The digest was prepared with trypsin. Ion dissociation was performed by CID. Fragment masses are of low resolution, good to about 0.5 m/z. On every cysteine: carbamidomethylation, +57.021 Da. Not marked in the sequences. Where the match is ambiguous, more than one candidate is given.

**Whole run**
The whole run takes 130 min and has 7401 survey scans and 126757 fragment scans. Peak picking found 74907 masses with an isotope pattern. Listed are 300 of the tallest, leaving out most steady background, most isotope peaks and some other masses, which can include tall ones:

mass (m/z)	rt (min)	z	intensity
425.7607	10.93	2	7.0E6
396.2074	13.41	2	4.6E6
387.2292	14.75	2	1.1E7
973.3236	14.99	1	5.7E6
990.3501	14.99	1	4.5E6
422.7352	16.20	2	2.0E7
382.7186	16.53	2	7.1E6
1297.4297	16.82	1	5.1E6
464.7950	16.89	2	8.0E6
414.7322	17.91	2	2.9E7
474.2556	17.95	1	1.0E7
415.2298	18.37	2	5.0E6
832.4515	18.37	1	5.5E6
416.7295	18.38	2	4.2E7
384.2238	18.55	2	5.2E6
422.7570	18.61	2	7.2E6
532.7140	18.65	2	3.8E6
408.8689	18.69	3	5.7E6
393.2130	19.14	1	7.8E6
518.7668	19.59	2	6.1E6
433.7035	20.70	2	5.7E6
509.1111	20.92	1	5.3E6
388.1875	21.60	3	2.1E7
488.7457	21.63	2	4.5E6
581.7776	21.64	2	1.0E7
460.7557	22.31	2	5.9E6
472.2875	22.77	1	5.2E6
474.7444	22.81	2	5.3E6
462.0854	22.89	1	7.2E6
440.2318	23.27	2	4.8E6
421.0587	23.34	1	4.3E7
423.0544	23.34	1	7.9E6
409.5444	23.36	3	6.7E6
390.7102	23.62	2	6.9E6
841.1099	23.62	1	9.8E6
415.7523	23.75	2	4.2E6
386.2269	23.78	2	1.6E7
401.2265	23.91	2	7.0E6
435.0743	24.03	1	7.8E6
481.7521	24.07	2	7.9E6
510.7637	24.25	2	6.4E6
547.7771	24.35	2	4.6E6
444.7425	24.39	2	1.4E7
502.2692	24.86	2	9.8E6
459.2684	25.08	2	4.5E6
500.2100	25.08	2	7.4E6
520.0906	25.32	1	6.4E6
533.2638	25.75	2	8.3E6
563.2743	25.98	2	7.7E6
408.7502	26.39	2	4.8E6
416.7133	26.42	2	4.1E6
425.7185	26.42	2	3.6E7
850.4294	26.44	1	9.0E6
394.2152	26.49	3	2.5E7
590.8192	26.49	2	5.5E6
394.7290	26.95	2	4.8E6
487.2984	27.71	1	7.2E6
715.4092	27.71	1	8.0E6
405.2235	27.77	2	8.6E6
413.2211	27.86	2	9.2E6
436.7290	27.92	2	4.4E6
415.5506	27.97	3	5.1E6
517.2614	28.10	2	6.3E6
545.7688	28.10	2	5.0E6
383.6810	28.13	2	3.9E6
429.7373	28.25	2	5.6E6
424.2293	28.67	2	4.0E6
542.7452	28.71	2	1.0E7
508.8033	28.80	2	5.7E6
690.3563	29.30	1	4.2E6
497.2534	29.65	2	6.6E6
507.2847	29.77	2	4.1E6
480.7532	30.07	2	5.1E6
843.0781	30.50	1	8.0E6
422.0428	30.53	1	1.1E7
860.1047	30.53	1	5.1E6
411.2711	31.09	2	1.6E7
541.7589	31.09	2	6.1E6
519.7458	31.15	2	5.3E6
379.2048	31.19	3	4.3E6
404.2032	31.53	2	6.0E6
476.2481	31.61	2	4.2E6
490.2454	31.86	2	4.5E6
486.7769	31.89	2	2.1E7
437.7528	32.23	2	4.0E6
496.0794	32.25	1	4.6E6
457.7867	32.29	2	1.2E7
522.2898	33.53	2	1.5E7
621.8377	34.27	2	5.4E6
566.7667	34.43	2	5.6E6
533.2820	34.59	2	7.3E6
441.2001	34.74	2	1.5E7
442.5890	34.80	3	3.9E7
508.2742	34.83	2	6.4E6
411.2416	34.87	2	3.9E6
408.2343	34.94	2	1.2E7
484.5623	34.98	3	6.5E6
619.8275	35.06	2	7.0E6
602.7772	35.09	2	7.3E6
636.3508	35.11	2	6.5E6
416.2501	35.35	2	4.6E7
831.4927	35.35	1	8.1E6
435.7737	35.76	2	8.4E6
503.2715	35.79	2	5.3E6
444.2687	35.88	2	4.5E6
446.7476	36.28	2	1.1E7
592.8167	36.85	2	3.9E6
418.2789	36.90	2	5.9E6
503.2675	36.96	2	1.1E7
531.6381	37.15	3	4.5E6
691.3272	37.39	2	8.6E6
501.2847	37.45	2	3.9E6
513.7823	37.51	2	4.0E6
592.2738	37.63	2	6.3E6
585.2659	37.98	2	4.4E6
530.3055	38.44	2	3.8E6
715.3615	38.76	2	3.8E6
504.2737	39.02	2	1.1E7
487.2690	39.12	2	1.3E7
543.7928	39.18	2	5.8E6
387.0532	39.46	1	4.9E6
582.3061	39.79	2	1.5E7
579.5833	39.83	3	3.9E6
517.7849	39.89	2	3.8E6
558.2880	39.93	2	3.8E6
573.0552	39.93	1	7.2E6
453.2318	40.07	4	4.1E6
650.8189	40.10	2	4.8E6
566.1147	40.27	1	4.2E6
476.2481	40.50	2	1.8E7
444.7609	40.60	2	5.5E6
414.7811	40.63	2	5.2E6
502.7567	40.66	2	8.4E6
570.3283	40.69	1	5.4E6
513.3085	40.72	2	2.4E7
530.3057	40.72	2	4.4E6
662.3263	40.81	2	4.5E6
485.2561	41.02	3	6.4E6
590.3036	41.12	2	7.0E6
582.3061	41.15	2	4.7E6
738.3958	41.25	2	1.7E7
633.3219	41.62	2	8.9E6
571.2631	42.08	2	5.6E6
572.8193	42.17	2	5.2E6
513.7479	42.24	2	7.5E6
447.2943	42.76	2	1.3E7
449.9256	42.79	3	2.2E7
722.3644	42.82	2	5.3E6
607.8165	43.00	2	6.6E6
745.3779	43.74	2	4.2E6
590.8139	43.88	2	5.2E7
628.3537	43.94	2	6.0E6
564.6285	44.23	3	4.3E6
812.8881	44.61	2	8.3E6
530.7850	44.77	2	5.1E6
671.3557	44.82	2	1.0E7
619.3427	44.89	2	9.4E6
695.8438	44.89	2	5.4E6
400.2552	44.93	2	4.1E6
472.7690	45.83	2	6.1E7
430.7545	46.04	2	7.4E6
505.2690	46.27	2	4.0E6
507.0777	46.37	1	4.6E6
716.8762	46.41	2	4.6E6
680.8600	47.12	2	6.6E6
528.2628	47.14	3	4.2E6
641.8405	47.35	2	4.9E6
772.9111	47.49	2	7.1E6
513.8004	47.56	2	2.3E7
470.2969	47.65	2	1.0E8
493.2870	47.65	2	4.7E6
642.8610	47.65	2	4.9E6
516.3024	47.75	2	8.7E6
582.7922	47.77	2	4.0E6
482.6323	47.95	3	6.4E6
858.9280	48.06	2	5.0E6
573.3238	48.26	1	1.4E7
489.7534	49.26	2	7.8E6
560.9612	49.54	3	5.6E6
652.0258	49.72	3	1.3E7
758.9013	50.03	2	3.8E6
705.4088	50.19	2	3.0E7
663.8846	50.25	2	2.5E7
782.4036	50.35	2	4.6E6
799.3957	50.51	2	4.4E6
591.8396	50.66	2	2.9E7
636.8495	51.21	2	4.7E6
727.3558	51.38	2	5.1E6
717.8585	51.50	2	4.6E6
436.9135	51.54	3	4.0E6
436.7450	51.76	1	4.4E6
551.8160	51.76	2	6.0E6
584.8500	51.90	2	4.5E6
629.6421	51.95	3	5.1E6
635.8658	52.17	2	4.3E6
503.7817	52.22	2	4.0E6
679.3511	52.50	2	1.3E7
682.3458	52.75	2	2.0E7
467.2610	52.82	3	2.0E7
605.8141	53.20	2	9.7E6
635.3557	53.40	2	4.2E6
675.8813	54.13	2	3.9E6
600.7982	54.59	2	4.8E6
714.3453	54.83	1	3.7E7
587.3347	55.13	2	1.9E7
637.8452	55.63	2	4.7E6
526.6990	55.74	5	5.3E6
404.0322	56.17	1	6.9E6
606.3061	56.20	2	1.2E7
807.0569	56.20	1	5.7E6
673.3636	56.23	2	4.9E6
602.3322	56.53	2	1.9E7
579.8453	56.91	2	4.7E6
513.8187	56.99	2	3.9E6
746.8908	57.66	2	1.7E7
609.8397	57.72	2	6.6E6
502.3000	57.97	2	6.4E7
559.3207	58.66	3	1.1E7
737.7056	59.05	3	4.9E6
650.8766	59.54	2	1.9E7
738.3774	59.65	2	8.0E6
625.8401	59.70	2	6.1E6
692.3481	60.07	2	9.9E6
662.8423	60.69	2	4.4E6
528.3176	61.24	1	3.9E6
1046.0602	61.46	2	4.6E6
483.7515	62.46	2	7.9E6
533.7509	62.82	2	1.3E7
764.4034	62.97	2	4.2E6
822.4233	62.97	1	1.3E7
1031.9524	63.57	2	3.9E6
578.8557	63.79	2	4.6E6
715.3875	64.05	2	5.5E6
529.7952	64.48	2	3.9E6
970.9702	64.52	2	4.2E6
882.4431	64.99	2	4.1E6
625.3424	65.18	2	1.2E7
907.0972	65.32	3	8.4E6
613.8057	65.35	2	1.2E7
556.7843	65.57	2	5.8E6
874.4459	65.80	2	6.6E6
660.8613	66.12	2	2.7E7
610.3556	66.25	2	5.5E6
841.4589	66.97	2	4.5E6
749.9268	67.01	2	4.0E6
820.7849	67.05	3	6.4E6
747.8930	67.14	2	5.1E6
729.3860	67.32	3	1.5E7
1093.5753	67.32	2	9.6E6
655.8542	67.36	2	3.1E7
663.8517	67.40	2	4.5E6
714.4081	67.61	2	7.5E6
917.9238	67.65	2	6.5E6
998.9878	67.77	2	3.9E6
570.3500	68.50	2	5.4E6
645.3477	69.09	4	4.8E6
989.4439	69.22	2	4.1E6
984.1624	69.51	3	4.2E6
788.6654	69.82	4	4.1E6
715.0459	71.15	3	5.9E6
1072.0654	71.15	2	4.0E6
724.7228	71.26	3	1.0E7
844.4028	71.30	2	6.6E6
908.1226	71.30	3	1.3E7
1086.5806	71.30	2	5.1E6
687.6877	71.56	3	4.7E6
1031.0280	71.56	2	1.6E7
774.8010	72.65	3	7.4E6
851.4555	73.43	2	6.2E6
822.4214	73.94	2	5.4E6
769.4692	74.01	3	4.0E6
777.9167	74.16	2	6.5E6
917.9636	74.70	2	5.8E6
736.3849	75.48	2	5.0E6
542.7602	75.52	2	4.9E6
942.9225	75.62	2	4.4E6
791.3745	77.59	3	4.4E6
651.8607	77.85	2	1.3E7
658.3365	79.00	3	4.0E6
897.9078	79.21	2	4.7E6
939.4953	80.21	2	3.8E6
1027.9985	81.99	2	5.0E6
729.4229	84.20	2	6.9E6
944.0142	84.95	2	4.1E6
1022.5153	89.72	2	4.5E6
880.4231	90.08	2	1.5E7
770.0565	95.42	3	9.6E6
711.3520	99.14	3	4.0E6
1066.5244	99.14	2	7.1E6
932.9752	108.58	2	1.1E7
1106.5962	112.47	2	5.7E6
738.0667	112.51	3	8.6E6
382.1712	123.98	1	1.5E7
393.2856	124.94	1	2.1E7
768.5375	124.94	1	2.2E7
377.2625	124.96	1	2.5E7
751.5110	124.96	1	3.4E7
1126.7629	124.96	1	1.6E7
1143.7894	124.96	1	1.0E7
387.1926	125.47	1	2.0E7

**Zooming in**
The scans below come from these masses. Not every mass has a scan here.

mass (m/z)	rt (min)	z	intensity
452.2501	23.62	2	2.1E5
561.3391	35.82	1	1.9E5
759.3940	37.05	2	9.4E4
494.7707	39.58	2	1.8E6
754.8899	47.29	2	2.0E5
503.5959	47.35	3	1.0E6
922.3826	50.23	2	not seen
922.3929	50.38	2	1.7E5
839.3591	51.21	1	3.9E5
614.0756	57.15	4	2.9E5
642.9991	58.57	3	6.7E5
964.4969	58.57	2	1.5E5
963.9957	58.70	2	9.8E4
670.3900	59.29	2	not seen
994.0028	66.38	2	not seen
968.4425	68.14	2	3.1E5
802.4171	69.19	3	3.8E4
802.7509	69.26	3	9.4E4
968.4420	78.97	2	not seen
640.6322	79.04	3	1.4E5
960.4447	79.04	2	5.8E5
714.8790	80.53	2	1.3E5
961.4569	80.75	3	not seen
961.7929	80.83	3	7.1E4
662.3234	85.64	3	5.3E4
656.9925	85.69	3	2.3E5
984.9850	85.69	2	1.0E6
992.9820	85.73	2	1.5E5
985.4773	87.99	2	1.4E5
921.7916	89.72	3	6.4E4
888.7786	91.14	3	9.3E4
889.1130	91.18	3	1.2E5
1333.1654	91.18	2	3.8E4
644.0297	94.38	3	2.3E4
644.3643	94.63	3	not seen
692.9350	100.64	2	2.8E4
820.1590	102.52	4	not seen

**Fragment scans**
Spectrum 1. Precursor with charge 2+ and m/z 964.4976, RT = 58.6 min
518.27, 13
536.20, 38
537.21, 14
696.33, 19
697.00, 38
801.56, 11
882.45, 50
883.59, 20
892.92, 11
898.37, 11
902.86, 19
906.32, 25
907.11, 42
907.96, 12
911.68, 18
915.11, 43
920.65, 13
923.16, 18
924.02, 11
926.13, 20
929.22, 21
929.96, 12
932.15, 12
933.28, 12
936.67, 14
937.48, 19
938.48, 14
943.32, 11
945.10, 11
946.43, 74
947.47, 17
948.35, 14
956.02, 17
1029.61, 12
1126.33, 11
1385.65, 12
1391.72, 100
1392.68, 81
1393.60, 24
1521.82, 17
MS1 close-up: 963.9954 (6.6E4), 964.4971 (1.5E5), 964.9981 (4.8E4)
Peak annotations: 1391.72 y13 | 1392.68 y13+i | 536.20 b4 | 696.33 y13²⁺ | 1521.82 b14-NH3 | 537.21 b4+i | 518.27 b4-H2O | 1029.61 y9 | 898.37 b8
Sequence: DYKEPPPAPLFEPGELK via the M+1 peak
Assignment confidence: 65%

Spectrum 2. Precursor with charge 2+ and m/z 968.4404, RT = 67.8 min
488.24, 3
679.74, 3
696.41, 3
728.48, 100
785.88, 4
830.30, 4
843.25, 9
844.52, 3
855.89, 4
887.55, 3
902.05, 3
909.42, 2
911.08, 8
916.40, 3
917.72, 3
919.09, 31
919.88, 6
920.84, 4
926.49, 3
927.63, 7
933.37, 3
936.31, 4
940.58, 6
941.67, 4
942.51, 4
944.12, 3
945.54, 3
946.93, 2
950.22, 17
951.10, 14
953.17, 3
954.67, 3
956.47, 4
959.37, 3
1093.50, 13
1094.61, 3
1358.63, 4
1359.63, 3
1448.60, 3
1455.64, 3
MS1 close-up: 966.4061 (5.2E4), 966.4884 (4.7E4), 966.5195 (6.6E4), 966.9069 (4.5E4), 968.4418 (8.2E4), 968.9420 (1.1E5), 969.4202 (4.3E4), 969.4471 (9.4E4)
Peak annotations: 728.48 y13²⁺ | 1093.50 y9 | 843.25 b8 | 911.08 y16²⁺ | 785.88 y14²⁺ | 1358.63 y12 | 1455.64 y13 | 1094.61 y9+i | 1359.63 y12+i | 959.37 precursor-H2O²⁺ | 679.74 y12²⁺
Sequence: DYSDPPPAPLFDM[Oxidation]GELR
Assignment confidence: 90%

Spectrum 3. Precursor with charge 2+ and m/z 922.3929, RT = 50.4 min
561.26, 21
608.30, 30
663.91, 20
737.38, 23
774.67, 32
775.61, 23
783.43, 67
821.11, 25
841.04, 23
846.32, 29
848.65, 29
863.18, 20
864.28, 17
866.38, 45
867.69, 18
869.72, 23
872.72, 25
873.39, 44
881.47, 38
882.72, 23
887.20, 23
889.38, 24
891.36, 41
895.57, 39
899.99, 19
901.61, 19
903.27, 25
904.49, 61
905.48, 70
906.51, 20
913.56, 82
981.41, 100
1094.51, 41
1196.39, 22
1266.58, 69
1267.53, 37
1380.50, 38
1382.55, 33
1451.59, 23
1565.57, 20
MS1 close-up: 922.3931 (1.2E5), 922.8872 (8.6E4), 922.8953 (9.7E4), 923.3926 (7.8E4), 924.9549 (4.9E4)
Peak annotations: 981.41 y8 | 913.56 precursor-H2O²⁺ | 1266.58 y11 | 783.43 y14²⁺ | 866.38 y7 | 1094.51 y9 | 1380.50 y12 | 1267.53 y11+i | 608.30 y5 | 846.32 b8-NH3 | 737.38 y6 | 1451.59 y13 | 561.26 b5-NH3 | 1565.57 y14
Sequence: FMNANGDIDEEGQEFK
Assignment confidence: 99%

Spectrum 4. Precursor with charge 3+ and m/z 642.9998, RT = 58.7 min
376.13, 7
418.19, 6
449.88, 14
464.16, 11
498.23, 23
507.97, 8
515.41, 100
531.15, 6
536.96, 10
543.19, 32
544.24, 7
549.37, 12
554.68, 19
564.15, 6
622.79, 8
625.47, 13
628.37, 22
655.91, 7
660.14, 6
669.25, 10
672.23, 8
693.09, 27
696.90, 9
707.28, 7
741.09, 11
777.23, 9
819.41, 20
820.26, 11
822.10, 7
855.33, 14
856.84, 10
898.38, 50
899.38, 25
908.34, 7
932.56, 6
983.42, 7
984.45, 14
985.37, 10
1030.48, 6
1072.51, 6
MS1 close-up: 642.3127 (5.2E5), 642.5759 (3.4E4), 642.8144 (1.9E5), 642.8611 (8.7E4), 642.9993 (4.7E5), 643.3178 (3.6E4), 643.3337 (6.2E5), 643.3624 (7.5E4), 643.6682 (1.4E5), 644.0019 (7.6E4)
Peak annotations: 515.41 y9²⁺ | 898.38 b8 | 543.19 y5 | 693.09 b12²⁺ | 899.38 b8+i | 498.23 b9²⁺ | 628.37 b11²⁺ | 819.41 y7 | 554.68 b10²⁺ | 449.88 b8²⁺ | 820.26 y7+i | 672.23 y6 | 544.24 y5+i | 932.56 y8
Sequence: DYKEPPPAPLFEPGELK
Assignment confidence: 90%

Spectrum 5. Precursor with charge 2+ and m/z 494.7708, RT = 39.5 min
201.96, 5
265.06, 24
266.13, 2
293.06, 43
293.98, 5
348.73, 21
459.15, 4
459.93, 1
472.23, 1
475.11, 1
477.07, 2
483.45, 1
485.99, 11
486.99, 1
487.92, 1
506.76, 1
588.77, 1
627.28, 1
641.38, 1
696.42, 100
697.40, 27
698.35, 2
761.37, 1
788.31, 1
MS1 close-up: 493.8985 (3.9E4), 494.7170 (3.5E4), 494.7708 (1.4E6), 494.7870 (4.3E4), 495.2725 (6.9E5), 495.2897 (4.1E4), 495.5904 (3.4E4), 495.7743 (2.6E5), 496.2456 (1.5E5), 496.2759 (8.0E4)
Peak annotations: 696.42 y6 | 293.06 b2 | 697.40 y6+i | 265.06 a2 | 348.73 y6²⁺ | 485.99 precursor-H2O²⁺
Sequence: YEPLPIEK
Assignment confidence: 30%

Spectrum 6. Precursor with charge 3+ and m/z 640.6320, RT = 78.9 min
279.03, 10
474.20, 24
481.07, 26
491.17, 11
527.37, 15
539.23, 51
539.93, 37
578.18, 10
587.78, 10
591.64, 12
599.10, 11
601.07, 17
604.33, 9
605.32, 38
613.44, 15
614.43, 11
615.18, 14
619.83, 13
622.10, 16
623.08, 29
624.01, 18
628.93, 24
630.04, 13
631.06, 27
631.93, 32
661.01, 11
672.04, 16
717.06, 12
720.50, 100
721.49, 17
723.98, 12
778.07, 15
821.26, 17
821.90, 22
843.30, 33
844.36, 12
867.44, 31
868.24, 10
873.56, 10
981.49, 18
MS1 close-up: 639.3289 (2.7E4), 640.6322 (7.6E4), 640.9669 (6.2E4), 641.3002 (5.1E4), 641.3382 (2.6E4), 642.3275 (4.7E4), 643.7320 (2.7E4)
Against scan 2, this peptide measures about 15.99 Da lighter. The peaks in common include that scan's b8. Shifted by that mass, divided by the ion's charge: scan 2's y12²⁺ to 672.04, y14²⁺ to 778.07.
Peak annotations: 720.50 y13²⁺ or y6 | 539.23 y9²⁺ | 605.32 y5 | 843.30 b8 | 867.44 y7 | 481.07 b4 | 474.20 y4 | 821.90 y15²⁺ | 601.07 b11²⁺ | 672.04 y12²⁺ | 778.07 y14²⁺ | 527.37 b10²⁺ | 723.98 b13²⁺ | 844.36 b8+i | 491.17 y8²⁺ | 873.56 b16²⁺ | 578.18 b5 | 279.03 b2
Sequence: DYSDPPPAPLFDMGELR
Assignment confidence: 99%

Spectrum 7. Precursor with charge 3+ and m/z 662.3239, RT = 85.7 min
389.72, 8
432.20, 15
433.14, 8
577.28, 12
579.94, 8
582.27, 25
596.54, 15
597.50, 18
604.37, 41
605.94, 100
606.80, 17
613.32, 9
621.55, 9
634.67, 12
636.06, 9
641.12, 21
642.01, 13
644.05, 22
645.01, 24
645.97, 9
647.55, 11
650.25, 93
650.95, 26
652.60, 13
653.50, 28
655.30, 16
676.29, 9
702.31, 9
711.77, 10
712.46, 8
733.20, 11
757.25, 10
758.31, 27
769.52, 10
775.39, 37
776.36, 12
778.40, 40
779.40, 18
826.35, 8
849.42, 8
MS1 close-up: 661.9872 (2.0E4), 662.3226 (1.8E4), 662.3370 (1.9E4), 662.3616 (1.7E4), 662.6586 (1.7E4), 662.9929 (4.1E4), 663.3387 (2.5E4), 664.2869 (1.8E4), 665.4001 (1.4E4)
Peak annotations: 605.94 y10²⁺ | 604.37 b11²⁺ | 778.40 y6 | 775.39 b7 | 758.31 b7-NH3 | 582.27 y4 | 779.40 y6+i | 655.30 y11²⁺ | 577.28 y9²⁺ | 776.36 b7+i | 757.25 b7-H2O | 711.77 y12²⁺ | 769.52 y13²⁺ | 702.31 b13²⁺ | 676.29 b6 | 849.42 b15²⁺
Sequence: EGNFDLVGNNM[Oxidation]PVFFIR
Assignment confidence: 90%

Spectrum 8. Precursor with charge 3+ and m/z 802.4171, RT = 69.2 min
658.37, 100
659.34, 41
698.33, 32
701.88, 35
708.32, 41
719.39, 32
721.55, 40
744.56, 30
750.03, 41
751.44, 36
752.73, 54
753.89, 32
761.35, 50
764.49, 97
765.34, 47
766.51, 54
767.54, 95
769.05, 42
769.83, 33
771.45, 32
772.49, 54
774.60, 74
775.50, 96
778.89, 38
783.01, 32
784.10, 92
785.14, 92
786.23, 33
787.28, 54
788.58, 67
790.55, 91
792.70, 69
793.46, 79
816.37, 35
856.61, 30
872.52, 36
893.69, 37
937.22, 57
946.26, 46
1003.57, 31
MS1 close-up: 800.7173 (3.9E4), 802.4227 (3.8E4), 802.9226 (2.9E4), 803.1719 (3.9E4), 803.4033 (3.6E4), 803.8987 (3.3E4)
Peak annotations: 658.37 y6 | 767.54 b15²⁺ | 937.22 y17²⁺ | 659.34 y6+i | 721.55 y13²⁺ | 893.69 y16²⁺ | 872.52 y8 | 701.88 b14²⁺ | 771.45 y7 | 1003.57 y9
Sequence: EAAGGFSSTRPVIEMTIPSVLDK
Assignment confidence: 90%

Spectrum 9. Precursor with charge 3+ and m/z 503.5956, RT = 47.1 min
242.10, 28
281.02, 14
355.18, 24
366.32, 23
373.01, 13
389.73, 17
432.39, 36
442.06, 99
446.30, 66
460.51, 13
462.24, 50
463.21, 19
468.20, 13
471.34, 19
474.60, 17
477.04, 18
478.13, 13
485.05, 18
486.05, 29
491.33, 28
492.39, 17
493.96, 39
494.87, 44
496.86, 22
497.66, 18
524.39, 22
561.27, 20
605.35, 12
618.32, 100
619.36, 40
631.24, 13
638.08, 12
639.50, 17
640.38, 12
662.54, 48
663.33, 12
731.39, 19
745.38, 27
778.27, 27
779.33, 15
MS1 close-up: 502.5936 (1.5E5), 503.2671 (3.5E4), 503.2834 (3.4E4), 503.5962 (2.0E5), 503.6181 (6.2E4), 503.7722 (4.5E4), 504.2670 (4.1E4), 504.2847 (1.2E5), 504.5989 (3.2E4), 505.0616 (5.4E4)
Peak annotations: 618.32 y6 | 446.30 b7²⁺ | 462.24 y4 | 619.36 y6+i | 778.27 b6 | 366.32 y7²⁺ | 524.39 b9²⁺ | 561.27 y5 | 463.21 y4+i | 731.39 y7 | 474.60 b8²⁺ | 389.73 b6²⁺ | 779.33 b6+i | 631.24 b5-H2O | 638.08 y11²⁺
Sequence: FSREEELGVFAPK
Assignment confidence: 99%

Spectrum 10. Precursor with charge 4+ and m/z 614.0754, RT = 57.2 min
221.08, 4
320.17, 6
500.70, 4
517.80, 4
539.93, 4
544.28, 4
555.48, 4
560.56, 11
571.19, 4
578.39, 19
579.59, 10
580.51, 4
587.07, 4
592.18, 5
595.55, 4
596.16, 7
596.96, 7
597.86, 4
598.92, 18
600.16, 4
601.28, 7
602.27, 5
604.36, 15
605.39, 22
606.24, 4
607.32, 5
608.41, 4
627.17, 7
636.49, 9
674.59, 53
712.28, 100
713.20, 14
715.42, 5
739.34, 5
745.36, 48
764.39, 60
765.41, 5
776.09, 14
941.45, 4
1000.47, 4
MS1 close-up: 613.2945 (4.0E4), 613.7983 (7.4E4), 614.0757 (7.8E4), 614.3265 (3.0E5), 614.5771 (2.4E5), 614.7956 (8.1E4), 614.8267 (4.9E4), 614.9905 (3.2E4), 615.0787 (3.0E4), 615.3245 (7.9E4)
Peak annotations: 712.28 y19³⁺ | 764.39 y21³⁺ | 674.59 y18³⁺ | 745.36 y20³⁺ | 578.39 y10²⁺ | 598.92 y16³⁺ | 776.09 y14²⁺ | 560.56 y15³⁺ | 636.49 y17³⁺ | 601.28 b11²⁺ | 320.17 b3 | 715.42 y6 | 1000.47 b9 | 221.08 b2 | 544.28 b10²⁺
Sequence: YGVINLDKPSNPSSHEVVAWIK
Assignment confidence: 99%

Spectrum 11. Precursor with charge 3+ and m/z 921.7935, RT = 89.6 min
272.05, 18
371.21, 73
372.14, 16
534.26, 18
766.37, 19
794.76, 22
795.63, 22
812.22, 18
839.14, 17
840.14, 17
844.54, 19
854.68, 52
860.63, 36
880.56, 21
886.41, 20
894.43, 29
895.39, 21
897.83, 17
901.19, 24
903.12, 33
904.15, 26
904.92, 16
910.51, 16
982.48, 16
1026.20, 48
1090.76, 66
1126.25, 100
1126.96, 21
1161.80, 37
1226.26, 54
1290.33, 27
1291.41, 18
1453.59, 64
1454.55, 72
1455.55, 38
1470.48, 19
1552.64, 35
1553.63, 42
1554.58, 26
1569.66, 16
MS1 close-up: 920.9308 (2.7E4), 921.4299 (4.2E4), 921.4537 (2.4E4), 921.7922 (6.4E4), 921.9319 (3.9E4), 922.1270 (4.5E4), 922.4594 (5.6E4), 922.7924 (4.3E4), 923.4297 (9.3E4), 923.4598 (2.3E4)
Peak annotations: 1126.25 y20²⁺ | 1090.76 y19²⁺ | 1226.26 y22²⁺ | 1026.20 y18²⁺ | 1161.80 y21²⁺ | 860.63 y23³⁺ | 1290.33 y23²⁺ | 901.19 y16²⁺ | 794.76 y14²⁺ | 766.37 y13²⁺ | 844.54 y15²⁺ | 910.51 b17-H2O²⁺ | 982.48 y17²⁺
Sequence: ALQEAAESYLVGLFEDTNLCAIHAK
Assignment confidence: 99%

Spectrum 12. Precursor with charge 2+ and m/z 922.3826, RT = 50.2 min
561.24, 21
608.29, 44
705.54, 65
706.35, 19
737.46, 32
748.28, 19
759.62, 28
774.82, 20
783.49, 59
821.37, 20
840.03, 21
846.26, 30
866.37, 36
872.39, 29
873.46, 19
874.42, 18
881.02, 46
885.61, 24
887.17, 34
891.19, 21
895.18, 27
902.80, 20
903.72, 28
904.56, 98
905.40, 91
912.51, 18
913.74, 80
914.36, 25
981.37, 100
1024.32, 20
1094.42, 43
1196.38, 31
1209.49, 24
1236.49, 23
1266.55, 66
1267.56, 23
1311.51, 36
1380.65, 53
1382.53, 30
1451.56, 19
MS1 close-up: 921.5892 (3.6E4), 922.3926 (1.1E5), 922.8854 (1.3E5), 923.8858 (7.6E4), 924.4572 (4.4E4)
Same precursor as scan 3 and at about the same time. The peaks in common include that scan's y6, y7, y8, y9, y11, y12, y13 and y14²⁺.
Peak annotations: 981.37 y8 | 913.74 precursor-H2O²⁺ | 1266.55 y11 | 783.49 y14²⁺ | 1380.65 y12 | 608.29 y5 | 1094.42 y9 | 866.37 y7 | 737.46 y6 | 846.26 b8-NH3 | 914.36 precursor-NH3²⁺ | 1209.49 y10 | 1236.49 b11 | 1267.56 y11+i | 840.03 y15-H2O²⁺ | 561.24 b5-NH3 | 1451.56 y13
Sequence: FMNANGDIDEEGQEFK
Assignment confidence: 90%

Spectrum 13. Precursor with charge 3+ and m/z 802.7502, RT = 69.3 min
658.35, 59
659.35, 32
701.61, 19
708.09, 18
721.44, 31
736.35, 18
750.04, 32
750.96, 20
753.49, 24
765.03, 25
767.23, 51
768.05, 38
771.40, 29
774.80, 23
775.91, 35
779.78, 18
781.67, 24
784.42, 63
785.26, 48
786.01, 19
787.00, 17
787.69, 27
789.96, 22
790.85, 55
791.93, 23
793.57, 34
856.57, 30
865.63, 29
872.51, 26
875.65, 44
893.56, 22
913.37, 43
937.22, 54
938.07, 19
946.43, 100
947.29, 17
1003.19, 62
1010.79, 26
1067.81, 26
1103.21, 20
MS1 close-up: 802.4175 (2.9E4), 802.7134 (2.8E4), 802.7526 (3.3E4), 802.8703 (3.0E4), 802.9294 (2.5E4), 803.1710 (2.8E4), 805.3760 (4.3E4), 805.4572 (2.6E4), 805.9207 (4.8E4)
Peak annotations: 658.35 y6 | 937.22 y17²⁺ | 767.23 b15²⁺ | 659.35 y6+i | 721.44 y13²⁺ | 865.63 b17-H2O²⁺ | 771.40 y7 | 1067.81 y20²⁺ | 872.51 y8 | 1010.79 y18²⁺ | 753.49 y7-H2O or y22-H2O³⁺ | 893.56 y16²⁺ | 1103.21 y21²⁺
Sequence: EAAGGFSSTRPVIEMTIPSVLDK via the M+1 peak
Assignment confidence: 90%

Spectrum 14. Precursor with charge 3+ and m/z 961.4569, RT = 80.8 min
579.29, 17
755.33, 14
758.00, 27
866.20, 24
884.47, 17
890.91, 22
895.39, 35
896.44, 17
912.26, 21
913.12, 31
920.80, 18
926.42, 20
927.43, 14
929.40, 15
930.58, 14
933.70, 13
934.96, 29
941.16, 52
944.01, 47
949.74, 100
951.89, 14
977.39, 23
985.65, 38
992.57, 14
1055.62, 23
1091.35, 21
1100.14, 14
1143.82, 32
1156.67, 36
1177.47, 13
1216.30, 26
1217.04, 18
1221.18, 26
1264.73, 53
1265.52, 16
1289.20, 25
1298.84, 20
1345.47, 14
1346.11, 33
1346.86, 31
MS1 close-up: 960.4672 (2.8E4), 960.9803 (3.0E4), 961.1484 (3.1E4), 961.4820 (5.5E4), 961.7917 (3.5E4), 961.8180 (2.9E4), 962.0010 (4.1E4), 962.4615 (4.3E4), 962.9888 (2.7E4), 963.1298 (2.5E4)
Peak annotations: 1264.73 y21²⁺ | 1156.67 y19²⁺ | 913.12 y15²⁺ | 758.00 y13²⁺ | 1221.18 y20²⁺ | 977.39 y16²⁺ | 890.91 b16²⁺ | 1091.35 y18²⁺ | 929.40 b9
Sequence: IGALSEMNLEYFPIDSQGFITDHER
Assignment confidence: 90%

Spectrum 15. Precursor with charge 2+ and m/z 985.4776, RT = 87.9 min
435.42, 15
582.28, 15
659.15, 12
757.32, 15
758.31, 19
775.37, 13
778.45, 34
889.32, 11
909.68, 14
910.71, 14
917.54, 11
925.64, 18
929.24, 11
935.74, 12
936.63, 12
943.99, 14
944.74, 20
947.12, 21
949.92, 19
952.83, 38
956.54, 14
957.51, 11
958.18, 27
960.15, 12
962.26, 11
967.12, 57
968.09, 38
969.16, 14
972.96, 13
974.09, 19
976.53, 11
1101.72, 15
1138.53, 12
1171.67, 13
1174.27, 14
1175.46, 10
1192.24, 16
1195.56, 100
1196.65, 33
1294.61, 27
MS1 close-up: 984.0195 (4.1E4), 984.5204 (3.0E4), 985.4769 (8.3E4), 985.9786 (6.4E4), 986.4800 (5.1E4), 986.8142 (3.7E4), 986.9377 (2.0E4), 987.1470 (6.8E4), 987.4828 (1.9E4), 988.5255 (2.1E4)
Compared with scan 7, this peptide measures about 15.01 Da lighter. Recurring here: that scan's b7, y4 and y6.
Peak annotations: 1195.56 y10 | 778.45 y6 | 1196.65 y10+i | 1294.61 y11 | 758.31 b7-NH3 | 435.42 y3 | 757.32 b7-H2O | 582.28 y4 | 909.68 y7 | 775.37 b7 | 659.15 b6-NH3 | 1138.53 y9 | 976.53 precursor-H2O²⁺ | 929.24 b9-H2O
Sequence: EGNFDLVGN[Deamidated]NMPVFFIR
Assignment confidence: 70%
Runners-up: EGNFDLVGNN[Deamidated]MPVFFIR (25%)
Too few site-determining ions to place the modification firmly.

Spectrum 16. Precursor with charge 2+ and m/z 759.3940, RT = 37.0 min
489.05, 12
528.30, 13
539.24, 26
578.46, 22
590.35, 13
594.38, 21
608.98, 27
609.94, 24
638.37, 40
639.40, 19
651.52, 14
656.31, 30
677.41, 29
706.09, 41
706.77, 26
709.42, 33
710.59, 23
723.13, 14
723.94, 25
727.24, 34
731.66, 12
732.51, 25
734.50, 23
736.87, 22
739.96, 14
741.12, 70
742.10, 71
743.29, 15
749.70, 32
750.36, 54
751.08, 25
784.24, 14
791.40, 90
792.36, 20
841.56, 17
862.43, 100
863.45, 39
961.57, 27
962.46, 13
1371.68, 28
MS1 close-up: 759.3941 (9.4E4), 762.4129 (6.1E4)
Peak annotations: 862.43 y9 | 791.40 y8 | 750.36 precursor-H2O²⁺ | 638.37 y13²⁺ or b6-H2O | 863.45 y9+i | 727.24 b7 | 709.42 b7-H2O | 656.31 b6 | 677.41 y6 | 1371.68 b14 | 961.57 y10 | 539.24 b5-H2O | 734.50 y7 | 792.36 y8+i | 784.24 b8 | 962.46 y10+i | 590.35 y5
Sequence: ELQDAVAGGSTQTIK
Assignment confidence: 99%

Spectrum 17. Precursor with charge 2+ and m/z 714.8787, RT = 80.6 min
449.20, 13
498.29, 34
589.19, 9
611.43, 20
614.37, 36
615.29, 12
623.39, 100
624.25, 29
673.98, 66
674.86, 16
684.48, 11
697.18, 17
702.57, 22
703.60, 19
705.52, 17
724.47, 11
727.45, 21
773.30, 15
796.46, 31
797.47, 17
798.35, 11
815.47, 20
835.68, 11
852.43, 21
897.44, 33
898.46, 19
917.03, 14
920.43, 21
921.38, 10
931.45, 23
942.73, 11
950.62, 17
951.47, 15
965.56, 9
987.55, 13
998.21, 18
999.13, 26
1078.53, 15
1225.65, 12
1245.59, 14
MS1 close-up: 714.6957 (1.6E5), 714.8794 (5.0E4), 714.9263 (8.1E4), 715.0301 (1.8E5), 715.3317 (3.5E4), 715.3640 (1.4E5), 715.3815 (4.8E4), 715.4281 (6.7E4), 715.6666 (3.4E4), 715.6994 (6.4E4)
Peak annotations: 498.29 y4 | 931.45 b8 | 852.43 y7 | 611.43 y5 | 1078.53 b9 | 1225.65 b10 | 724.47 y6 | 965.56 y8
Sequence: GYDQLQILFFGK
Assignment confidence: 99%

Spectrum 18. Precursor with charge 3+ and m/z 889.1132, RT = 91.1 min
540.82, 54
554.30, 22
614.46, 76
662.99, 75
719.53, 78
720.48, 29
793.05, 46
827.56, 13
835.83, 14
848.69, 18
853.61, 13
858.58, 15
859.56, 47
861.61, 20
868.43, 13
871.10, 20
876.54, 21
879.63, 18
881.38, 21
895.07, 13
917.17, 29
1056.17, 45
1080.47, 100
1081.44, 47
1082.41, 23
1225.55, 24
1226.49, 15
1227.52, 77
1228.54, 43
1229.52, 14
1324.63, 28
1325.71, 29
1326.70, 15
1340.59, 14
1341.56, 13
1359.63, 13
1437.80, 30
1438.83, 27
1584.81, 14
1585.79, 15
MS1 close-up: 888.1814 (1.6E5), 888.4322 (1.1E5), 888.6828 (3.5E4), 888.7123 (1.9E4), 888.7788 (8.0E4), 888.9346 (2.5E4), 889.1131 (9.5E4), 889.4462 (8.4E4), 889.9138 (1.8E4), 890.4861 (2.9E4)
Peak annotations: 1080.47 y9 | 719.53 b13²⁺ | 1227.52 y10 | 614.46 y10²⁺ | 662.99 b12²⁺ | 540.82 y9²⁺ | 1081.44 y9+i | 793.05 b14²⁺ | 1056.17 y18²⁺ | 1228.54 y10+i | 1437.80 b13 | 1325.71 b12+i | 1324.63 b12 | 1438.83 b13+i | 1225.55 b11 | 554.30 b5 | 1226.49 b11+i | 1585.79 b14+i | 1584.81 b14 | 1340.59 y11 | 1341.56 y11+i
Sequence: LLLDVPDNVDMVIFPNYESSVER via the M+1 peak
Assignment confidence: 60%

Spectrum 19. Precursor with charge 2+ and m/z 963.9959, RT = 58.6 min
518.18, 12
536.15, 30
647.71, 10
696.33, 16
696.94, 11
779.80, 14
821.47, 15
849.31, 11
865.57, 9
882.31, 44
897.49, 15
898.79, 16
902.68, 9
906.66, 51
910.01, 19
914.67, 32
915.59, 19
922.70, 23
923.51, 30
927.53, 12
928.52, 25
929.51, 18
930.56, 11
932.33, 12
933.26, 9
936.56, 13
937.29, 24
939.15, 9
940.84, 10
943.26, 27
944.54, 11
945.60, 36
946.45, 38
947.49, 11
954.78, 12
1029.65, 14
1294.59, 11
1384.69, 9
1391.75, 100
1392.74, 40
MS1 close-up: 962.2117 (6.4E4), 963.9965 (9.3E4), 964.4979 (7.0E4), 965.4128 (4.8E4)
Peak annotations: 1391.75 y13 | 906.66 y16²⁺ | 1392.74 y13+i | 536.15 b4 | 696.33 y13²⁺ | 1029.65 y9 | 518.18 b4-H2O | 932.33 y8 | 1294.59 y12 | 933.26 y8+i | 1384.69 b12
Sequence: DYKEPPPAPLFEPGELK
Assignment confidence: 90%

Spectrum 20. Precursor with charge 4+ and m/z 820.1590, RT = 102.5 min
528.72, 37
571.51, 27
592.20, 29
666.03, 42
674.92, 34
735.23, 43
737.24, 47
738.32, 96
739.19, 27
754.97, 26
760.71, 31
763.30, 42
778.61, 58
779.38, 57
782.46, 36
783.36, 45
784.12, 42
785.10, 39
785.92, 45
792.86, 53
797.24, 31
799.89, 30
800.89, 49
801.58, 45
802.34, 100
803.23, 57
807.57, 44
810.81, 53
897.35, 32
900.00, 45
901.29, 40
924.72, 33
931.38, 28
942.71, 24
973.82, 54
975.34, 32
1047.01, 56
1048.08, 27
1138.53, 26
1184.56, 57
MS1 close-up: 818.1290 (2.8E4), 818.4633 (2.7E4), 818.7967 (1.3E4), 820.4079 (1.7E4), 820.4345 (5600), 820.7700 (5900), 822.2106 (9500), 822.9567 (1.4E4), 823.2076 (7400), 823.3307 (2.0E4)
Peak annotations: no ion series assigned
Sequence: unassigned

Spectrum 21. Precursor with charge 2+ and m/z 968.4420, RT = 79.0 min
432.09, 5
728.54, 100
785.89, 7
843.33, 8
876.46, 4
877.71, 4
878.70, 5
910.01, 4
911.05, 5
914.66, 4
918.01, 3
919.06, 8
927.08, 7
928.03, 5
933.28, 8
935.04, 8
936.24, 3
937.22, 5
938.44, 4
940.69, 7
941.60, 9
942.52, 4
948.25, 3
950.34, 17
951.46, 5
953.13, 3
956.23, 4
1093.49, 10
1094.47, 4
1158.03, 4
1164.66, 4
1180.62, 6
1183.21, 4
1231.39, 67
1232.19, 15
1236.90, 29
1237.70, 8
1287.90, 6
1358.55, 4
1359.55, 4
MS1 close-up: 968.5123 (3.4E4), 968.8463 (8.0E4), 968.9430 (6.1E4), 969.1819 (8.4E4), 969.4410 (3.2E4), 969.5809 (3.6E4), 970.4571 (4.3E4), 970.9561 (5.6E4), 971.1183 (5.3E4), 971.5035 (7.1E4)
Same precursor as scan 2, but 11 min later. Recurring here: that scan's b8, y9, y12, y13²⁺, y14²⁺ and y16²⁺.
Peak annotations: 728.54 y13²⁺ | 1093.49 y9 | 843.33 b8 | 785.89 y14²⁺ | 911.05 y16²⁺ | 1358.55 y12 | 1359.55 y12+i | 1164.66 y10 | 1094.47 y9+i
Sequence: DYSDPPPAPLFDM[Oxidation]GELR
Assignment confidence: 90%

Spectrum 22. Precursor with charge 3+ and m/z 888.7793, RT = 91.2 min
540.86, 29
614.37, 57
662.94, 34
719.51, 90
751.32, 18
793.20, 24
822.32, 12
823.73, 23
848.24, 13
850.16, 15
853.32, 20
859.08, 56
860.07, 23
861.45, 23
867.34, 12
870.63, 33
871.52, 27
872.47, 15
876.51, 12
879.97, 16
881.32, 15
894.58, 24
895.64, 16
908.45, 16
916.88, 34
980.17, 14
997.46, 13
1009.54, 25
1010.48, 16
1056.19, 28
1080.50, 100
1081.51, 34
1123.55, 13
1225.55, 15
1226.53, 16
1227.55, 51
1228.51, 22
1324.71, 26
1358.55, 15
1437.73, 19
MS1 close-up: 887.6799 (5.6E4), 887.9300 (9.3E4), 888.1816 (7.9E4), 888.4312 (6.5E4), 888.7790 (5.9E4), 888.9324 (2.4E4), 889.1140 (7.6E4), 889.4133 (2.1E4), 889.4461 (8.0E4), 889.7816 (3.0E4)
Peak annotations: 1080.50 y9 | 719.51 b13²⁺ | 614.37 y10²⁺ | 1227.55 y10 | 1081.51 y9+i | 662.94 b12²⁺ | 540.86 y9²⁺ | 1056.19 y18²⁺ | 1324.71 b12 | 793.20 b14²⁺ | 1228.51 y10+i | 1437.73 b13 | 1225.55 b11 | 980.17 b17²⁺
Sequence: LLLDVPDNVDMVIFPNYESSVER
Assignment confidence: 60%

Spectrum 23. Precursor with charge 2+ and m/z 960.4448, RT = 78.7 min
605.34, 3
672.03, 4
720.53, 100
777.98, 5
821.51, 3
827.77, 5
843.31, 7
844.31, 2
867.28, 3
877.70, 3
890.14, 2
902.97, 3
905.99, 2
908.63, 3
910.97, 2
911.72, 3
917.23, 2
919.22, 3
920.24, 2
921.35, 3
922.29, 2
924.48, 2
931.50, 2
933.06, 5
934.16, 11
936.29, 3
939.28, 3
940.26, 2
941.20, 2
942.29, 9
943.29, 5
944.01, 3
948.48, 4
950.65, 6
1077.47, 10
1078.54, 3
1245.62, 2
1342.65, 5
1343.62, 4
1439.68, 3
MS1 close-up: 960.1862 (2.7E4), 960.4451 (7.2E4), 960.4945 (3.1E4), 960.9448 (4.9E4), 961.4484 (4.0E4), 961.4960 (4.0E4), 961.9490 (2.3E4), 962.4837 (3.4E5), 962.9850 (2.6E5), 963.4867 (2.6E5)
Same neutral mass as scan 6, at another charge and at about the same time. The peaks in common include that scan's b8, y5, y7, y14²⁺ and y15²⁺.
Peak annotations: 720.53 y13²⁺ | 1077.47 y9 | 843.31 b8 | 1342.65 y12 | 777.98 y14²⁺ | 1343.62 y12+i | 1078.54 y9+i | 902.97 y16²⁺ | 867.28 y7 | 1439.68 y13 | 605.34 y5 | 821.51 y15²⁺ | 844.31 b8+i | 1245.62 y11
Sequence: DYSDPPPAPLFDMGELR
Assignment confidence: 99%

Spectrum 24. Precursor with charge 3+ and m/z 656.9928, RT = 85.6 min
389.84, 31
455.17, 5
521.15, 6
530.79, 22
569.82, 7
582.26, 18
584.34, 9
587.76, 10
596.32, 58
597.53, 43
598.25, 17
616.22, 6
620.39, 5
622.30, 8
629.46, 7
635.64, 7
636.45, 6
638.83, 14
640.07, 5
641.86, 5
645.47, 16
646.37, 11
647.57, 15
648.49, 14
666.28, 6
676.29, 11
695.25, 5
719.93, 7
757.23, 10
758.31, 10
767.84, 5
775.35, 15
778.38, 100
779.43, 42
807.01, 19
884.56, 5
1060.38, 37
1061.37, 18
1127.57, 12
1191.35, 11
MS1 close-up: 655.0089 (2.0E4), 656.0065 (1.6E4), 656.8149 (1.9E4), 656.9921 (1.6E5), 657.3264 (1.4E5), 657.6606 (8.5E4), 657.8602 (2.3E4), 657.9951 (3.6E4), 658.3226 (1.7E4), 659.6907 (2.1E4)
Against scan 7, this peptide measures about 15.99 Da lighter. Shared peaks include that scan's b6, b7, y4 and y6. Moved by the same mass, divided by the ion's charge: scan 7's b11²⁺ to 596.32, y10²⁺ to 598.25, y11²⁺ to 647.57.
Peak annotations: 778.38 y6 | 596.32 b11²⁺ | 779.43 y6+i | 1060.38 b10 | 389.84 y6²⁺ | 530.79 b10²⁺ | 1061.37 b10+i | 582.26 y4 | 598.25 y10²⁺ | 775.35 b7 | 647.57 y11²⁺ | 1191.35 b11 | 676.29 b6 | 758.31 b7-NH3 | 757.23 b7-H2O | 635.64 b12-H2O²⁺ | 455.17 y7²⁺ | 767.84 b14²⁺
Sequence: EGNFDLVGNNMPVFFIR
Assignment confidence: 90%

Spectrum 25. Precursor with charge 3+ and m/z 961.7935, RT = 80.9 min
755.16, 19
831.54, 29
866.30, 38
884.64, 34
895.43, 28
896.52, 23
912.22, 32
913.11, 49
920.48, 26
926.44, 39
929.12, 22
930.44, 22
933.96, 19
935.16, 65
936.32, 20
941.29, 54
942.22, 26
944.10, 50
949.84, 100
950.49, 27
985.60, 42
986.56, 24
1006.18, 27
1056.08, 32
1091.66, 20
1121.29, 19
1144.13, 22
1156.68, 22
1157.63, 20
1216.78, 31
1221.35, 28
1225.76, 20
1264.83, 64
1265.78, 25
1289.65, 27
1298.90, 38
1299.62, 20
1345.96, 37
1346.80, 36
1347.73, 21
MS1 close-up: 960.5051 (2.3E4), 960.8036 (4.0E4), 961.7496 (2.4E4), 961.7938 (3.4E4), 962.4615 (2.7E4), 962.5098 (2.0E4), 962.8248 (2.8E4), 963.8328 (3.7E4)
Peak annotations: 1264.83 y21²⁺ | 913.11 y15²⁺ | 831.54 y14²⁺ | 1156.68 y19²⁺
Sequence: IGALSEMNLEYFPIDSQGFITDHER via the M+1 peak
Assignment confidence: 55%
Runners-up: AAVCDNLQLYMEKYEEEFRAYLK (10%)
The evidence is split between these peptides.

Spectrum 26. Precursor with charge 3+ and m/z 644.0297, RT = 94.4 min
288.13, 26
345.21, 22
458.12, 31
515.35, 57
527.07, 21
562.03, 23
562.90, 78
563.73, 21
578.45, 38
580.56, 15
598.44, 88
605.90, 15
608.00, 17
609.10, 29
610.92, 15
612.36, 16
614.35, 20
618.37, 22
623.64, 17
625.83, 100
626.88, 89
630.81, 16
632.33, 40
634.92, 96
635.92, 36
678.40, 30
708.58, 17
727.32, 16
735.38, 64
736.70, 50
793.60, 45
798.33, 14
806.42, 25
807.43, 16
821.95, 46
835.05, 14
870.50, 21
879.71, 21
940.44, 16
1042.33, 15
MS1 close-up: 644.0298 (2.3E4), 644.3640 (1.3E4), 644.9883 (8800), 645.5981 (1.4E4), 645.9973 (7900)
Peak annotations: 598.44 b14²⁺ | 562.90 b13²⁺ | 735.38 y7 | 515.35 y5 | 736.70 b17²⁺ | 821.95 b19²⁺ | 793.60 b18²⁺ | 458.12 y4 | 678.40 y6 | 288.13 y2 | 806.42 y8 | 345.21 y3 | 870.50 y19-H2O²⁺ | 879.71 y19²⁺ | 708.58 b16²⁺ | 727.32 b8 | 940.44 b11 | 807.43 y8+i | 835.05 y18-H2O²⁺ | 798.33 b9
Sequence: TAAELAVAAAALAAGYGIGLR
Assignment confidence: 99%

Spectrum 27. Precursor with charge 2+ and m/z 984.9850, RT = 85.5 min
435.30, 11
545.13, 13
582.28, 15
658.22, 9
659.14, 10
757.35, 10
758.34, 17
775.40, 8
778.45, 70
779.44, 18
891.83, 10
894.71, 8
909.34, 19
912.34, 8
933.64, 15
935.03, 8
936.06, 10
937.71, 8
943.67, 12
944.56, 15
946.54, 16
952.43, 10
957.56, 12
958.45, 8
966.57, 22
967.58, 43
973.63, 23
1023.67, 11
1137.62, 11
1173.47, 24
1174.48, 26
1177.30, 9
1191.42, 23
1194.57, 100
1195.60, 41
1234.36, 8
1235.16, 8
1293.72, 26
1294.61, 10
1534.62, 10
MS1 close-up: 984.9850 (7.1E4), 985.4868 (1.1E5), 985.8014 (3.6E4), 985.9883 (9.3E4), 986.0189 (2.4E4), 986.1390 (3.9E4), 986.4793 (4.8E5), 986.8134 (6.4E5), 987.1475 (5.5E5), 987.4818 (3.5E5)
The same neutral mass as scan 24, in a different charge state and at about the same time. The peaks in common include scan 24's b7, b11, y4 and y6.
Peak annotations: 1194.57 y10 | 778.45 y6 | 1195.60 y10+i | 1293.72 y11 | 1174.48 b11-NH3 | 1173.47 b11-H2O | 1191.42 b11 | 779.44 y6+i | 758.34 b7-NH3 | 946.54 b9 | 582.28 y4 | 545.13 b5-H2O | 1023.67 y8 | 435.30 y3 | 1137.62 y9 | 1534.62 b14 | 1294.61 y11+i | 659.14 b6-NH3 | 757.35 b7-H2O | 658.22 b6-H2O | 775.40 b7
Sequence: EGNFDLVGNNMPVFFIR
Assignment confidence: 99%

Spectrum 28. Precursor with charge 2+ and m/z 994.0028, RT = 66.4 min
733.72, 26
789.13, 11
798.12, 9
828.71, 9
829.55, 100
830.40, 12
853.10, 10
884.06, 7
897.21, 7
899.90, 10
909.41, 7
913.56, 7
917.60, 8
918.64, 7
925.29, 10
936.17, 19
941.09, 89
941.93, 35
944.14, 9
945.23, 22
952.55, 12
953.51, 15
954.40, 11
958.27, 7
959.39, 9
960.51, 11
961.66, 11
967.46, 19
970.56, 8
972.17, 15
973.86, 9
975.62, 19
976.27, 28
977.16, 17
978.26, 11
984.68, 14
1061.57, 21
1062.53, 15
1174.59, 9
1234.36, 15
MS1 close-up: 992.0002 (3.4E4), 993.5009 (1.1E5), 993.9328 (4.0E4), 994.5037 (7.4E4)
Peak annotations: 1061.57 y11 | 936.17 y18²⁺ | 1062.53 y11+i | 984.68 precursor-H2O²⁺ | 925.29 b8 | 798.12 y16²⁺ | 1174.59 y12
Sequence: DFEEPGHLAPTGLFLGGTK via the M+1 peak
Assignment confidence: 55%

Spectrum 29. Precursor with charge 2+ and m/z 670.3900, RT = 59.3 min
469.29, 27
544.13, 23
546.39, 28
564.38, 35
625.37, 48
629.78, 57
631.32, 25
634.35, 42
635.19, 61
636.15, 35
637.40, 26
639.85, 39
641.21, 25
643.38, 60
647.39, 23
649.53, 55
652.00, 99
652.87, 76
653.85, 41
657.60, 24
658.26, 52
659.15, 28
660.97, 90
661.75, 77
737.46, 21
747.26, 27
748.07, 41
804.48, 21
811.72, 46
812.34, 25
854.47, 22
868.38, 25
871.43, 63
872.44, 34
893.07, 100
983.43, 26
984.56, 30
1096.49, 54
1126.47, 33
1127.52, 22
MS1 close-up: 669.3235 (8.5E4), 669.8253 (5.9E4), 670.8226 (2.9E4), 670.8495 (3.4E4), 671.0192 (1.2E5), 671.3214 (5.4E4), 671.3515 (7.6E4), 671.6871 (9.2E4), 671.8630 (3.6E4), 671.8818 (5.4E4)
Peak annotations: no ion series assigned
Sequence: no confident match

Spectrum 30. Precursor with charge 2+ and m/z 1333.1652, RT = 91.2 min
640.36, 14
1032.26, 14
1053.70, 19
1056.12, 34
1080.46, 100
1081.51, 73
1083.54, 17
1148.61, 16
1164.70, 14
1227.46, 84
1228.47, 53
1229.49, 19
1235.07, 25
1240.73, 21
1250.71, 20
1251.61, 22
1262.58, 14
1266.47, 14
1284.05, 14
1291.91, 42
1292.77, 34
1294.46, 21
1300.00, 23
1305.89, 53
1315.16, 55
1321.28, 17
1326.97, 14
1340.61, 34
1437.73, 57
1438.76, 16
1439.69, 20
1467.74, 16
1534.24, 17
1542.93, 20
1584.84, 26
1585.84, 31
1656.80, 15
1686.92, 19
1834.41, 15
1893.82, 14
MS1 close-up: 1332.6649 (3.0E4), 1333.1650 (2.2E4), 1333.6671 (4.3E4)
Peak annotations: 1080.46 y9 | 1227.46 y10 | 1081.51 y9+i | 1437.73 b13 | 1228.47 y10+i | 1056.12 y18²⁺ | 1340.61 y11 | 1585.84 b14+i | 1584.84 b14 | 1439.69 y12 | 1438.76 b13+i
Sequence: LLLDVPDNVDMVIFPNYESSVER via the M+1 peak
Assignment confidence: 60%

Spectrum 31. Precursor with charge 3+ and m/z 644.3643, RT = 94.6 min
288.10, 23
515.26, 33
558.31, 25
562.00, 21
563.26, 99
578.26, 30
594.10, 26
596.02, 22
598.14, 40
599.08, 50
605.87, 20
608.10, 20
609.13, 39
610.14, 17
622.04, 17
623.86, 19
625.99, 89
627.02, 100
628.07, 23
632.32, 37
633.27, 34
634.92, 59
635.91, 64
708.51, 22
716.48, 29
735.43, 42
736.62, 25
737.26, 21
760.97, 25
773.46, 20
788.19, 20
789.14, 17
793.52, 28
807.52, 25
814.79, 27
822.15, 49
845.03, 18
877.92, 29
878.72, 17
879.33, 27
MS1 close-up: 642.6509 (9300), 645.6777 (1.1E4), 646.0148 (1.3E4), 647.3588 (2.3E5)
Peak annotations: 627.02 b15²⁺ | 563.26 b13²⁺ | 822.15 b19²⁺ | 735.43 y7 | 598.14 b14²⁺ | 515.26 y5 | 793.52 b18²⁺ | 736.62 y7+i | 288.10 y2 | 708.51 b16²⁺ | 737.26 b17²⁺
Sequence: TAAELAVAAAALAAGYGIGLR via the M+1 peak
Assignment confidence: 70%

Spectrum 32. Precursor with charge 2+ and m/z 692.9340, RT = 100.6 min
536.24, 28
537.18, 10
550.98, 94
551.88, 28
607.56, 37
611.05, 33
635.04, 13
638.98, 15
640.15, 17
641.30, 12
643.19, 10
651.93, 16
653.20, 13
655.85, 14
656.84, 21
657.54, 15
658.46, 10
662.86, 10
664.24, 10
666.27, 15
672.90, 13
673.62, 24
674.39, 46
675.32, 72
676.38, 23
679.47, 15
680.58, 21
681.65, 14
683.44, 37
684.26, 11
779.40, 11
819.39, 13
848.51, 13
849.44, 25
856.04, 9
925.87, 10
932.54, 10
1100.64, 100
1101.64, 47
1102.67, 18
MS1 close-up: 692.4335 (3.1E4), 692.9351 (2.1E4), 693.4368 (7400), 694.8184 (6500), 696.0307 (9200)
Peak annotations: 1100.64 y10 | 550.98 y10²⁺ | 1101.64 y10+i | 683.44 precursor-H2O²⁺ | 607.56 y11²⁺ or y5 | 536.24 y4 | 848.51 b9 | 819.39 y7 | 664.24 b7 or y12²⁺ | 932.54 y8 | 537.18 y4+i
Sequence: GIIPAIVLAFLEK via the M+1 peak
Assignment confidence: 95%

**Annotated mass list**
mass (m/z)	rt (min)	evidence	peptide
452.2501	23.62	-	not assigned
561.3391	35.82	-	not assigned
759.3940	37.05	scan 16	ELQDAVAGGSTQTIK
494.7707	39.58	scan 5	YEPLPIEK (only a guess)
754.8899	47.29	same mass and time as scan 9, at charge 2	FSREEELGVFAPK
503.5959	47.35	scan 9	FSREEELGVFAPK
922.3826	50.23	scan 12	FMNANGDIDEEGQEFK
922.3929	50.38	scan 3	FMNANGDIDEEGQEFK
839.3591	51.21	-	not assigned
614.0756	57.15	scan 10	YGVINLDKPSNPSSHEVVAWIK
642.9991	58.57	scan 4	DYKEPPPAPLFEPGELK
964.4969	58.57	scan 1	DYKEPPPAPLFEPGELK via the M+1 peak (uncertain)
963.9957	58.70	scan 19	DYKEPPPAPLFEPGELK
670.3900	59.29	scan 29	not assigned
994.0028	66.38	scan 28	DFEEPGHLAPTGLFLGGTK via the M+1 peak (uncertain)
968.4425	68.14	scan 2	DYSDPPPAPLFDM[Oxidation]GELR
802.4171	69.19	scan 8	EAAGGFSSTRPVIEMTIPSVLDK
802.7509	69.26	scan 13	EAAGGFSSTRPVIEMTIPSVLDK via the M+1 peak
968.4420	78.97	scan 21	DYSDPPPAPLFDM[Oxidation]GELR
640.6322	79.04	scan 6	DYSDPPPAPLFDMGELR
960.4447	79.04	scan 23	DYSDPPPAPLFDMGELR
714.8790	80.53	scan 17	GYDQLQILFFGK
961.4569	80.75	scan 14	IGALSEMNLEYFPIDSQGFITDHER
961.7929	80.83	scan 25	IGALSEMNLEYFPIDSQGFITDHER via the M+1 peak (uncertain)
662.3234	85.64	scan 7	EGNFDLVGNNM[Oxidation]PVFFIR
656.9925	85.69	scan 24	EGNFDLVGNNMPVFFIR
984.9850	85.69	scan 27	EGNFDLVGNNMPVFFIR
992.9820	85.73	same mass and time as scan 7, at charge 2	EGNFDLVGNNM[Oxidation]PVFFIR
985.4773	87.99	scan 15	EGNFDLVGN[Deamidated]NMPVFFIR (site uncertain)
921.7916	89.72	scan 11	ALQEAAESYLVGLFEDTNLCAIHAK
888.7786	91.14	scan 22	LLLDVPDNVDMVIFPNYESSVER (uncertain)
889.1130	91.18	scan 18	LLLDVPDNVDMVIFPNYESSVER via the M+1 peak (uncertain)
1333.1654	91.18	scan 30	LLLDVPDNVDMVIFPNYESSVER via the M+1 peak (uncertain)
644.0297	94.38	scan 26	TAAELAVAAAALAAGYGIGLR
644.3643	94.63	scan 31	TAAELAVAAAALAAGYGIGLR via the M+1 peak (uncertain)
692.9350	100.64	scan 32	GIIPAIVLAFLEK via the M+1 peak
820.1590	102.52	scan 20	not assigned